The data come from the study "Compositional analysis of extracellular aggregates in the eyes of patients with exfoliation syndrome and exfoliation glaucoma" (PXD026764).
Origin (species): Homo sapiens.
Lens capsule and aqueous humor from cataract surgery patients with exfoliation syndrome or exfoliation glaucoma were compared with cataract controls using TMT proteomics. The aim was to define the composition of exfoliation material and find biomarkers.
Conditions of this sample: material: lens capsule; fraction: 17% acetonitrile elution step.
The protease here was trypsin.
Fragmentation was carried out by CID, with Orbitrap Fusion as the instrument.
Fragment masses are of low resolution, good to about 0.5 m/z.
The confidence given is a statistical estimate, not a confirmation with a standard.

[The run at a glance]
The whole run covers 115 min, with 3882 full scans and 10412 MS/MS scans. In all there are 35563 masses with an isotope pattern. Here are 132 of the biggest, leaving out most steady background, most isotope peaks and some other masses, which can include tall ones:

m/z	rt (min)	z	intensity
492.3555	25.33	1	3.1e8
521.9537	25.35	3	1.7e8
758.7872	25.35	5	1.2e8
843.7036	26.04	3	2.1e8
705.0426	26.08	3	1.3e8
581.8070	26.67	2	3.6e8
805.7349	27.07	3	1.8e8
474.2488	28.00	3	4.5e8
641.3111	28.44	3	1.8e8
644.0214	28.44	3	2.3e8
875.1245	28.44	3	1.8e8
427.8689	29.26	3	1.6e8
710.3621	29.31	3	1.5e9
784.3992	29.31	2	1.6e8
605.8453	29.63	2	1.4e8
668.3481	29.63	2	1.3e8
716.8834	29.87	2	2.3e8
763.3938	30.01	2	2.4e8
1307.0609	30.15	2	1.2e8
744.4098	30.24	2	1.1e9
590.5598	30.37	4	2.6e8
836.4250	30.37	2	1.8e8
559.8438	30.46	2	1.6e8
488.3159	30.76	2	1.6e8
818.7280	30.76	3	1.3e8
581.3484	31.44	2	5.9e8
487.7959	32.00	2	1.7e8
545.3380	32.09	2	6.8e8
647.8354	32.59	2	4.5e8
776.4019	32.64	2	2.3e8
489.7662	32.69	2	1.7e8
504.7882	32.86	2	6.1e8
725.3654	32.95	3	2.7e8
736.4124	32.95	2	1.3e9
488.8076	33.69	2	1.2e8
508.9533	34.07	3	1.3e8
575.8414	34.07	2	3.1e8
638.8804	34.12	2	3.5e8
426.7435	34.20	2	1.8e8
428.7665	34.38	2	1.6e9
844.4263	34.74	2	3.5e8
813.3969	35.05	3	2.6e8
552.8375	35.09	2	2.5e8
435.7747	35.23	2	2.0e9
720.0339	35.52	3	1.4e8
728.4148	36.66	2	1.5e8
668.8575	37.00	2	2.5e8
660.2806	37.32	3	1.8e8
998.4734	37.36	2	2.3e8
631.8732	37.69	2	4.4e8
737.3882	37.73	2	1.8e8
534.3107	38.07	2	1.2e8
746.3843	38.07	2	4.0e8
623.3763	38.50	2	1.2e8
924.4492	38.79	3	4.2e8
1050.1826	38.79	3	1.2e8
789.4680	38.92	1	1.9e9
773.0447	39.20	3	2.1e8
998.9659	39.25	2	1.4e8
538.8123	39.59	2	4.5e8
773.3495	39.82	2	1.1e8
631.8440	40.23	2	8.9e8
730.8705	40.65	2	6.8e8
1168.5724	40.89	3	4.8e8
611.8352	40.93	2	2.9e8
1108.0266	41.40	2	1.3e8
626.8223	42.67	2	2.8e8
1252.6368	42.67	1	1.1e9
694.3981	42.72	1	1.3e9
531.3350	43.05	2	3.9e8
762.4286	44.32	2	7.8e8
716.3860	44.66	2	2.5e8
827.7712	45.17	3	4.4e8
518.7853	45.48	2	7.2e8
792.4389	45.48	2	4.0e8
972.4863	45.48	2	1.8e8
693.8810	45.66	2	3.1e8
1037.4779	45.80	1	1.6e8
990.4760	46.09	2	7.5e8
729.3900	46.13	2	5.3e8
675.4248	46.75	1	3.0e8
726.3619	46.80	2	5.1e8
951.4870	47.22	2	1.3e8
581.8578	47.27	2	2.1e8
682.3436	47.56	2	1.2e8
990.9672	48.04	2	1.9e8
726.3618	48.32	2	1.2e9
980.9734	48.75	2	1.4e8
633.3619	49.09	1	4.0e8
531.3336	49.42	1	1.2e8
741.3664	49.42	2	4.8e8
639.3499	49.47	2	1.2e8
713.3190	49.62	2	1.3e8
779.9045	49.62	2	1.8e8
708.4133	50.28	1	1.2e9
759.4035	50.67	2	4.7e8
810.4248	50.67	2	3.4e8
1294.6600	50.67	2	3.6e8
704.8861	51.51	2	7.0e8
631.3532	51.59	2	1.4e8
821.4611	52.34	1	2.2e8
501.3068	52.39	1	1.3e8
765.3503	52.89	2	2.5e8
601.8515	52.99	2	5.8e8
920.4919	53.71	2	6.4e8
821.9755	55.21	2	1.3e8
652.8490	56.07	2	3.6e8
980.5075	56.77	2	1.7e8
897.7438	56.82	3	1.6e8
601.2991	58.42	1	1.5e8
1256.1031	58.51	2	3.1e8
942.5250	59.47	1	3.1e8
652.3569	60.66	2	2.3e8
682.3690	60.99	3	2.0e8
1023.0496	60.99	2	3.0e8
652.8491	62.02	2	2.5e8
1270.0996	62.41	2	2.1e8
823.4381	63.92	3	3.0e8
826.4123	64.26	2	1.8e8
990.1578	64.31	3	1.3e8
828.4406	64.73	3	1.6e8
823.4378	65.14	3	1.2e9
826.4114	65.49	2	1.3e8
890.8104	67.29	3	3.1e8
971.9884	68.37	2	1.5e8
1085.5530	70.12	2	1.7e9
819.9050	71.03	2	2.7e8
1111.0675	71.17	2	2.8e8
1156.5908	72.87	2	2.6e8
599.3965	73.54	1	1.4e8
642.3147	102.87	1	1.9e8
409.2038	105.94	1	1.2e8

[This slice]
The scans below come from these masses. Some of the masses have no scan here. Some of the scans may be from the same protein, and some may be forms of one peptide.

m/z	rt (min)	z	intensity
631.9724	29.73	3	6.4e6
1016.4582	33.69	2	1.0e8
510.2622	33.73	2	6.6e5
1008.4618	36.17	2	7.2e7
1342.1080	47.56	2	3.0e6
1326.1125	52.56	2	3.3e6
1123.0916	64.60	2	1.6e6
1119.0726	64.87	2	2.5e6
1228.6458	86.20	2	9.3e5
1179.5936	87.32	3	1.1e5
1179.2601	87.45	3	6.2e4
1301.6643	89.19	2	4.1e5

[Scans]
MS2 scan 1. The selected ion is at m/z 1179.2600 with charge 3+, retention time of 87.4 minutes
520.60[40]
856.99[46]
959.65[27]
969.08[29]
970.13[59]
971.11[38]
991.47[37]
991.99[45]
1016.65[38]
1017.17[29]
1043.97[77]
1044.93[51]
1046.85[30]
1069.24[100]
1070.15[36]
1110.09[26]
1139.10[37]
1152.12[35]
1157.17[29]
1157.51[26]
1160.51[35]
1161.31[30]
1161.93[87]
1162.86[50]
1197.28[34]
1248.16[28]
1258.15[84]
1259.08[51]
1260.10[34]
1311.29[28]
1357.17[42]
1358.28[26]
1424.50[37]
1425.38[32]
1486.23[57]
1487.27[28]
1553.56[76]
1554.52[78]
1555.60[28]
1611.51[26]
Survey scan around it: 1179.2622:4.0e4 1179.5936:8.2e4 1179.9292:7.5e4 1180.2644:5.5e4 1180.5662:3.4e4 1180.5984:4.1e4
Interpretation: (tmt)-QTGDLILVQNLEGPQTLEVDVDM(ox)SEYLDR (confidence 90%)
Protein: Fibulin-7 (FBLN7, Q53RD9)
Peak identities:
| m/z | ion |
|---|---|
| 1069.24 | b8 |
| 1258.15 | y10 |
| 1554.52 | b12 M+1 |
| 1043.97 | y8 |
| 1553.56 | b12 |
| 970.13 | b7 |
| 1486.23 | y12 |
| 1259.08 | y10 M+1 |
| 1044.93 | y8 M+1 |
| 991.99 | y17++ |
| 1357.17 | y11 |
| 971.11 | b7 M+1 |
| 1424.50 | b11 |
| 1070.15 | b8 M+1 |
| 1197.28 | b9 or b20++ |
| 1425.38 | b11 M+1 |
| 969.08 | b16++ |
| 1487.27 | y12 M+1 |
| 1311.29 | b10 |
| 959.65 | b16-H2O++ |
| 1358.28 | y11 M+1 |

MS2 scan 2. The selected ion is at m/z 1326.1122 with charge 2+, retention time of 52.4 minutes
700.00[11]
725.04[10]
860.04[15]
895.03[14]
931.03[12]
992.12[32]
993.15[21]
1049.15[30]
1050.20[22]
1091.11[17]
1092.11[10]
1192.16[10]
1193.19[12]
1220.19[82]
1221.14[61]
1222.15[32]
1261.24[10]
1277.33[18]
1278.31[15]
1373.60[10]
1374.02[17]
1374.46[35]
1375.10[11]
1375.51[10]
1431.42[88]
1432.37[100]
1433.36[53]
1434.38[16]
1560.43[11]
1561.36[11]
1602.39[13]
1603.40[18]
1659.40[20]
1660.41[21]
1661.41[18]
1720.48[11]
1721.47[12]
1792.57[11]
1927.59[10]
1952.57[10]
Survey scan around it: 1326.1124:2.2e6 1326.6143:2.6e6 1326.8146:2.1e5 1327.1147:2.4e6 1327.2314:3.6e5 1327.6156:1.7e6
Interpretation: (tmt)-GNEGLC(cam)AC(cam)EPGPMGPP(ox)GPP(ox)GLP(ox)GR (confidence 30%)
Protein: Collagen alpha-4(IV) chain (COL4A4, P53420), if the peptide is right
Peak identities:
| m/z | ion |
|---|---|
| 1431.42 | y15 |
| 1220.19 | b9 |
| 1221.14 | b9 M+1 |
| 1374.46 | b11 |
| 992.12 | y10 |
| 1049.15 | y11 |
| 1050.20 | y11 M+1 |
| 993.15 | y10 M+1 |
| 1660.41 | b14 M+1 |
| 1659.40 | b14 |
| 1277.33 | y13 |
| 1091.11 | b8 |
| 1278.31 | y13 M+1 |
| 860.04 | b6 |
| 895.03 | y9 |
| 1602.39 | b13 |
| 1721.47 | y17 M+1 |
| 931.03 | b7 |
| 700.00 | b5 |
| 1561.36 | y16 M+1 |
| 1720.48 | y17 |
| 1560.43 | y16 |
| 1092.11 | b8 M+1 |
| 725.04 | y7 |
| 1192.16 | a9 |

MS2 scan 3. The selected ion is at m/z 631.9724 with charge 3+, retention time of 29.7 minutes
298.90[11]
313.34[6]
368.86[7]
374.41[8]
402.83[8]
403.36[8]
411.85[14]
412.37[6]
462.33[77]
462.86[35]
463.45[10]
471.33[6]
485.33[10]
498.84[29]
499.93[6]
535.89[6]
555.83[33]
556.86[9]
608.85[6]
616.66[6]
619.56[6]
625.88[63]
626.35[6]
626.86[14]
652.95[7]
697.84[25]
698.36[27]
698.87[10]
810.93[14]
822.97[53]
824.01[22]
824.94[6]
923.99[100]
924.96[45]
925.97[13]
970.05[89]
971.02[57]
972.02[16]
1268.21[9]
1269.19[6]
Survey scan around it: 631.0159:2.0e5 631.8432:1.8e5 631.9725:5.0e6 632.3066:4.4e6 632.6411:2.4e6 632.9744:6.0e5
Interpretation: (tmt)-GPDGPP(ox)GFP(ox)GQP(ox)GSHGR (confidence 70%)
Protein: Collagen alpha-4(IV) chain (COL4A4, P53420), if the peptide is right
Peak identities:
| m/z | ion |
|---|---|
| 923.99 | y9 |
| 970.05 | b8 |
| 462.33 | y9++ |
| 625.88 | y6 |
| 971.02 | b8 M+1 |
| 822.97 | b7 |
| 924.96 | y9 M+1 |
| 555.83 | b4 |
| 498.84 | b3 |
| 698.36 | y14++ |
| 824.01 | b7 M+1 |
| 411.85 | b7++ |
| 810.93 | y8 |
| 485.33 | b8++ |
| 556.86 | b4 M+1 |
| 1268.21 | b11 |
| 368.86 | y3 |
| 652.95 | b5 |
| 1269.19 | b11 M+1 |
| 499.93 | b3 M+1 |
| 535.89 | y10++ |
| 608.85 | y6-NH3 |
| 313.34 | y6++ |

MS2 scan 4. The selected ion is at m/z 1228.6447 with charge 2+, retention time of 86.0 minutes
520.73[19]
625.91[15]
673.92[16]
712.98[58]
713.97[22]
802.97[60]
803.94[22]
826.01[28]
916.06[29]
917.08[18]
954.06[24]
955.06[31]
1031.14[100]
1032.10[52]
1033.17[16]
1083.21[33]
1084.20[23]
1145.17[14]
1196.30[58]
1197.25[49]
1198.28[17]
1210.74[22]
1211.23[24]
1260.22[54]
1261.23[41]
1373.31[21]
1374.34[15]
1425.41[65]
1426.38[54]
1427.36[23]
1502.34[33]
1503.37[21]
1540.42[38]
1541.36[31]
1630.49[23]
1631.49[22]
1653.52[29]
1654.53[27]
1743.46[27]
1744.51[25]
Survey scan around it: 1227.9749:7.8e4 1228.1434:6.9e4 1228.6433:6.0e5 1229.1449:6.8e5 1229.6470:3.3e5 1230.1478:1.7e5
Interpretation: (tmt)-ELTTEIDNN(deam)IEQISSYK(tmt) (confidence 90%); or (tmt)-ELTTEIDN(deam)NIEQISSYK(tmt) (confidence 5%)
The peaks do not settle the modification site.
Protein: Keratin, type I cytoskeletal 10 (KRT10, P13645) (or a close relative), a common contaminant
Peak identities, taking the likeliest candidate:
| m/z | ion |
|---|---|
| 1031.14 | b7 |
| 1425.41 | y10 |
| 802.97 | b5 |
| 712.98 | y4 |
| 1196.30 | y8 |
| 1426.38 | y10 M+1 |
| 1260.22 | b9 |
| 1032.10 | b7 M+1 |
| 1197.25 | y8 M+1 |
| 1261.23 | b9 M+1 |
| 1540.42 | y11 |
| 1083.21 | y7 |
| 1502.34 | b11 |
| 1541.36 | y11 M+1 |
| 916.06 | b6 |
| 1653.52 | y12 |
| 826.01 | y5 |
| 1743.46 | b13 |
| 1654.53 | y12 M+1 |
| 1744.51 | b13 M+1 |
| 954.06 | y6 |
| 1084.20 | y7 M+1 |
| 1630.49 | b12 |
| 713.97 | y4 M+1 |
| 803.94 | b5 M+1 |
| 1631.49 | b12 M+1 |
| 1503.37 | b11 M+1 |
| 1373.31 | b10 |
| 917.08 | b6 M+1 |
| 673.92 | b4 |
| 1374.34 | b10 M+1 |
| 625.91 | y3 |
| 1145.17 | b8 |

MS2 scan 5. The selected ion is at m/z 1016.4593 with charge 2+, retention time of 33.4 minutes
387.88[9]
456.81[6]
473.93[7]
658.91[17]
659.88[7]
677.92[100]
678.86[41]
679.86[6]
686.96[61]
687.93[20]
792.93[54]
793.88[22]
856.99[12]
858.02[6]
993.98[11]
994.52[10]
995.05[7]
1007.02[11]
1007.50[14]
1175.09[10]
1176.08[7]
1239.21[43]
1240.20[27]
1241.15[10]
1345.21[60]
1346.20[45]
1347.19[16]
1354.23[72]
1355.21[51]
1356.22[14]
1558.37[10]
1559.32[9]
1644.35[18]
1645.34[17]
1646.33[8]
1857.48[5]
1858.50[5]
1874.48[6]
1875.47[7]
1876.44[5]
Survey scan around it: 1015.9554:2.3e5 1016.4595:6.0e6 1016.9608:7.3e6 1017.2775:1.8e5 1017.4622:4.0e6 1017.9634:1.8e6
Interpretation: (tmt)-GTP(ox)GEP(ox)GPP(ox)GDDGFP(ox)GER (confidence 35%)
Protein: Collagen alpha-4(IV) chain (COL4A4, P53420), if the peptide is right
Peak identities:
| m/z | ion |
|---|---|
| 677.92 | y6 |
| 1354.23 | b12 |
| 686.96 | b5 |
| 1345.21 | y13 |
| 792.93 | y7 |
| 1355.21 | b12 M+1 |
| 1346.20 | y13 M+1 |
| 1239.21 | b11 |
| 678.86 | y6 M+1 |
| 1240.20 | b11 M+1 |
| 793.88 | y7 M+1 |
| 687.93 | b5 M+1 |
| 1644.35 | y16 |
| 1645.34 | y16 M+1 |
| 658.91 | a5 |
| 856.99 | b7 |
| 1007.02 | precursor-H2O++ |
| 1558.37 | b14 |
| 1175.09 | y11 |
| 1559.32 | b14 M+1 |
| 387.88 | b2 |
| 1176.08 | y11 M+1 |
| 473.93 | y4 |
| 858.02 | b7 M+1 |
| 456.81 | y4-NH3 |
| 1857.48 | b17 |
| 1858.50 | b17 M+1 |

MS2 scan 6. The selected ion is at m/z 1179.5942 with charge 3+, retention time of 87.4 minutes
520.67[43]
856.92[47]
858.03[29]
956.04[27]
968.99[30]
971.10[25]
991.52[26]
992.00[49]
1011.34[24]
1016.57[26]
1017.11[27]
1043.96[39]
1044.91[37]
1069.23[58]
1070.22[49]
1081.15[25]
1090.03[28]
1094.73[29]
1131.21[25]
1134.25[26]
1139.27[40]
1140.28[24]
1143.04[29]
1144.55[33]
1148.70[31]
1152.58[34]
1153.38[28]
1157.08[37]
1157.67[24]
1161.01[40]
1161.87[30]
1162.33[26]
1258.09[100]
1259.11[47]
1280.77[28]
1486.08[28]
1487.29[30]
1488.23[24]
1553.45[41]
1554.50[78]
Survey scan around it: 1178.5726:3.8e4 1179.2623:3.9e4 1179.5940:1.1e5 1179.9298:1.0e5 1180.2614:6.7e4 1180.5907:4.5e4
Interpretation: (tmt)-QTGDLILVQNLEGPQTLEVDVDM(ox)SEYLDR picked at isotope +1 (confidence 60%)
Protein: Fibulin-7 (FBLN7, Q53RD9), if the peptide is right
Peak identities:
| m/z | ion |
|---|---|
| 1258.09 | y10 |
| 1069.23 | b8 |
| 1070.22 | b8 M+1 |
| 992.00 | y17++ |
| 1259.11 | y10 M+1 |
| 1553.45 | b12 |
| 1139.27 | b19++ |
| 1043.96 | y8 |
| 968.99 | b16++ |
| 1143.04 | y9 |
| 1090.03 | b18++ |

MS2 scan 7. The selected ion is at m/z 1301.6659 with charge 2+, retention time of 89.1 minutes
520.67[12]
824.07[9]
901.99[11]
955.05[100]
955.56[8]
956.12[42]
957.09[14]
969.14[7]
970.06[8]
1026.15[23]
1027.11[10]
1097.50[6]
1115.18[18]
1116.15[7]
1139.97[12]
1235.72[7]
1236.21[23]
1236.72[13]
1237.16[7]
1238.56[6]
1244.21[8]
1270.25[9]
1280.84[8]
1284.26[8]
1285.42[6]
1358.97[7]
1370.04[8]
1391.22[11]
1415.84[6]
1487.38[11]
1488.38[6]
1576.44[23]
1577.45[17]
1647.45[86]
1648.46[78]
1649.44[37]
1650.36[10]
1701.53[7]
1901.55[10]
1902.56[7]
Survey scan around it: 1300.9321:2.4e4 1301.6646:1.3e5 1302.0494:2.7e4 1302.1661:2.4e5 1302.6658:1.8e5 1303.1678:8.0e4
Interpretation: (tmt)-NVSTGDVNVEM(ox)NAAPGVDLTQLL (confidence 85%)
Protein: Keratin, type I cytoskeletal 10 (KRT10, P13645) (or a close relative), a common contaminant
Peak identities:
| m/z | ion |
|---|---|
| 955.05 | y9 |
| 1647.45 | b14 |
| 1648.46 | b14 M+1 |
| 1576.44 | b13 |
| 1026.15 | y10 |
| 1115.18 | b9 |
| 1577.45 | b13 M+1 |
| 1487.38 | y14 |
| 1391.22 | b11 |
| 901.99 | b7 |
| 1027.11 | y10 M+1 |
| 1244.21 | b10 |
| 1116.15 | b9 M+1 |

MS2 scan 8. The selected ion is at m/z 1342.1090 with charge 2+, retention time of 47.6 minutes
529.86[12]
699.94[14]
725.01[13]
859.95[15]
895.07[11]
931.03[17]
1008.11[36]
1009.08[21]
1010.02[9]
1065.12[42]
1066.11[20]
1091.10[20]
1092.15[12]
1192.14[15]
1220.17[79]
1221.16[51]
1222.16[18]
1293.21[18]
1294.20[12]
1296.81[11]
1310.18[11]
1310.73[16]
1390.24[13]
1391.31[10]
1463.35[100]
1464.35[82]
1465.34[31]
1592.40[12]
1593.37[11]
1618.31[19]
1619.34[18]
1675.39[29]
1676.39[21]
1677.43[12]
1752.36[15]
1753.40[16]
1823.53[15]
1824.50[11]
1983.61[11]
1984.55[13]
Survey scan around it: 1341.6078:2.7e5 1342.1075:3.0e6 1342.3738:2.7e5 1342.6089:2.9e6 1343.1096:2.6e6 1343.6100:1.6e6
Interpretation: (tmt)-GNEGLC(cam)AC(cam)EP(ox)GPMGP(ox)P(ox)GPP(ox)GLP(ox)GR (confidence 30%); or (tmt)-GNEGLC(cam)AC(cam)EP(ox)GPMGPP(ox)GP(ox)P(ox)GLP(ox)GR (confidence 5%)
The peaks do not settle the modification site.
Protein: Collagen alpha-4(IV) chain (COL4A4, P53420), if the peptide is right
Peak identities, taking the likeliest candidate:
| m/z | ion |
|---|---|
| 1463.35 | y15 |
| 1464.35 | y15 M+1 |
| 1220.17 | b9 |
| 1221.16 | b9 M+1 |
| 1065.12 | y11 |
| 1008.11 | y10 |
| 1675.39 | b14 |
| 1676.39 | b14 M+1 |
| 1009.08 | y10 M+1 |
| 1066.11 | y11 M+1 |
| 1091.10 | b8 |
| 1618.31 | b13 |
| 1619.34 | b13 M+1 |
| 1293.21 | y13 |
| 931.03 | b7 |
| 1753.40 | y17 M+1 |
| 859.95 | b6 |
| 1823.53 | y18 |
| 1192.14 | a9 |
| 1752.36 | y17 |
| 699.94 | b5 |
| 1390.24 | b11 |
| 725.01 | y7 |
| 1984.55 | y19 M+1 |
| 1294.20 | y13 M+1 |
| 1092.15 | b8 M+1 |
| 529.86 | b3 |
| 1592.40 | y16 |
| 1824.50 | y18 M+1 |
| 1593.37 | y16 M+1 |
| 1983.61 | y19 |
| 895.07 | y9 |
| 1391.31 | b11 M+1 |

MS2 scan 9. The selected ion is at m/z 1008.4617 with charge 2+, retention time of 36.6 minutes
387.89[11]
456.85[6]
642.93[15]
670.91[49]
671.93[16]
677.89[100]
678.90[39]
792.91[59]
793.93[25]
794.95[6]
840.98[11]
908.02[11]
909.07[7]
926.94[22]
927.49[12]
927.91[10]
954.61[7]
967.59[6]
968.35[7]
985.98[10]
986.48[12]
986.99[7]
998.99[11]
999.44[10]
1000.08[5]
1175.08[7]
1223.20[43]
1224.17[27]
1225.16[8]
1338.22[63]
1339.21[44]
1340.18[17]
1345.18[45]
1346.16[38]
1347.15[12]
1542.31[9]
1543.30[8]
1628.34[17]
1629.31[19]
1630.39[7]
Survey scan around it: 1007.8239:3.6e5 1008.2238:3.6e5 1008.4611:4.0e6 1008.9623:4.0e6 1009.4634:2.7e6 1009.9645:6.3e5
Interpretation: (tmt)-GTPGEP(ox)GPP(ox)GDDGFP(ox)GER (confidence 30%); or (tmt)-GTPGEP(ox)GP(ox)PGDDGFP(ox)GER (confidence 5%)
The peaks do not settle the modification site.
Protein: Collagen alpha-4(IV) chain (COL4A4, P53420), if the peptide is right
Peak identities, taking the likeliest candidate:
| m/z | ion |
|---|---|
| 677.89 | y6 |
| 1338.22 | b12 |
| 792.91 | y7 |
| 670.91 | b5 |
| 1345.18 | y13 |
| 1339.21 | b12 M+1 |
| 1223.20 | b11 |
| 678.90 | y6 M+1 |
| 1346.16 | y13 M+1 |
| 1224.17 | b11 M+1 |
| 793.93 | y7 M+1 |
| 1629.31 | y16 M+1 |
| 1628.34 | y16 |
| 671.93 | b5 M+1 |
| 642.93 | a5 |
| 840.98 | b7 |
| 908.02 | y8 |
| 387.89 | b2 |
| 998.99 | precursor-H2O++ |
| 1542.31 | b14 |
| 1543.30 | b14 M+1 |
| 1175.08 | y11 |
| 909.07 | y8 M+1 |

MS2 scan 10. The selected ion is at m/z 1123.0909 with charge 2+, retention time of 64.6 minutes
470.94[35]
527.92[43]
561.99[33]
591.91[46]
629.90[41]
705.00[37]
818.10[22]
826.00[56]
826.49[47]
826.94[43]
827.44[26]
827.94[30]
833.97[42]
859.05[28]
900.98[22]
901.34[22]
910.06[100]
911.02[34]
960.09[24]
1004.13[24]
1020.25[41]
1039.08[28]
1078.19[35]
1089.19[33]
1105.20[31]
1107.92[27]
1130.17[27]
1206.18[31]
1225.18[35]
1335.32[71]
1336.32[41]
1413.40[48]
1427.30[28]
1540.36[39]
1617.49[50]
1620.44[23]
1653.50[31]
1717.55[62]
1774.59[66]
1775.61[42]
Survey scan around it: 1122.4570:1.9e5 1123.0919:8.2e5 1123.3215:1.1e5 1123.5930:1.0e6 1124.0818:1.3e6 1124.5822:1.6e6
Interpretation: unidentified

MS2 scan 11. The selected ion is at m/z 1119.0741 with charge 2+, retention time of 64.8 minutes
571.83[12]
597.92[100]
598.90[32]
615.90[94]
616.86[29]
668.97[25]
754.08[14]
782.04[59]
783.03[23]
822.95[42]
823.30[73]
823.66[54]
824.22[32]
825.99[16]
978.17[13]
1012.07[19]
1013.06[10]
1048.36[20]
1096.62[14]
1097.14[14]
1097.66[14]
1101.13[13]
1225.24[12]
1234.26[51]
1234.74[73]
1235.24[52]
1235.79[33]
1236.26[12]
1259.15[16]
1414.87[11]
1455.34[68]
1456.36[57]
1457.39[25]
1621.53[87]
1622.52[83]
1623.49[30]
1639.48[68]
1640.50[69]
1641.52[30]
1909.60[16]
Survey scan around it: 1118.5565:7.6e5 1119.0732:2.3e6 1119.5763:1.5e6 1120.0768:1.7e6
Interpretation: (tmt)-VGPDALPVSC(cam)PALN(deam)TPADGR (confidence 55%)
Protein: Fibulin-7 (FBLN7, Q53RD9), if the peptide is right
Peak identities:
| m/z | ion |
|---|---|
| 597.92 | b4 |
| 615.90 | y6 |
| 1621.53 | b14 |
| 1622.52 | b14 M+1 |
| 1640.50 | y16 M+1 |
| 1455.34 | y14 |
| 1639.48 | y16 |
| 782.04 | b6 |
| 1456.36 | y14 M+1 |
| 598.90 | b4 M+1 |
| 616.86 | y6 M+1 |
| 668.97 | b5 |
| 783.03 | b6 M+1 |
| 1012.07 | y10 |
| 825.99 | y8-H2O |
| 1259.15 | y12 |
| 754.08 | a6 |
| 978.17 | b8 |
| 1225.24 | b10 |
| 1013.06 | y10 M+1 |

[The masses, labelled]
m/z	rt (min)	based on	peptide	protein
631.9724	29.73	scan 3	(tmt)-GPDGPP(ox)GFP(ox)GQP(ox)GSHGR (uncertain)	COL4A4, if the peptide is right
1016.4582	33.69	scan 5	(tmt)-GTP(ox)GEP(ox)GPP(ox)GDDGFP(ox)GER (only a guess)	COL4A4, if the peptide is right
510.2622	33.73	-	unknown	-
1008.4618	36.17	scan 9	(tmt)-GTPGEP(ox)GPP(ox)GDDGFP(ox)GER (only a guess)	COL4A4, if the peptide is right
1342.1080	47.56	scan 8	(tmt)-GNEGLC(cam)AC(cam)EP(ox)GPMGP(ox)P(ox)GPP(ox)GLP(ox)GR (only a guess)	COL4A4, if the peptide is right
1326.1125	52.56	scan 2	(tmt)-GNEGLC(cam)AC(cam)EPGPMGPP(ox)GPP(ox)GLP(ox)GR (only a guess)	COL4A4, if the peptide is right
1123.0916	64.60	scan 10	unknown	-
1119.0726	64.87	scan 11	(tmt)-VGPDALPVSC(cam)PALN(deam)TPADGR (uncertain)	FBLN7, if the peptide is right
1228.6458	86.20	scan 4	(tmt)-ELTTEIDNN(deam)IEQISSYK(tmt) (site uncertain)	KRT10 (or a close relative), a contaminant
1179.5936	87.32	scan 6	(tmt)-QTGDLILVQNLEGPQTLEVDVDM(ox)SEYLDR picked at isotope +1 (uncertain)	FBLN7, if the peptide is right
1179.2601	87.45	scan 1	(tmt)-QTGDLILVQNLEGPQTLEVDVDM(ox)SEYLDR	FBLN7
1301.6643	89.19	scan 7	(tmt)-NVSTGDVNVEM(ox)NAAPGVDLTQLL	KRT10 (or a close relative), a contaminant

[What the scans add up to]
- Scans 4 and 7: 2 peptides of Keratin, type I cytoskeletal 10 (KRT10, P13645), a common contaminant. These scans cover residues 296-318 and 346-362 of its 584 residues.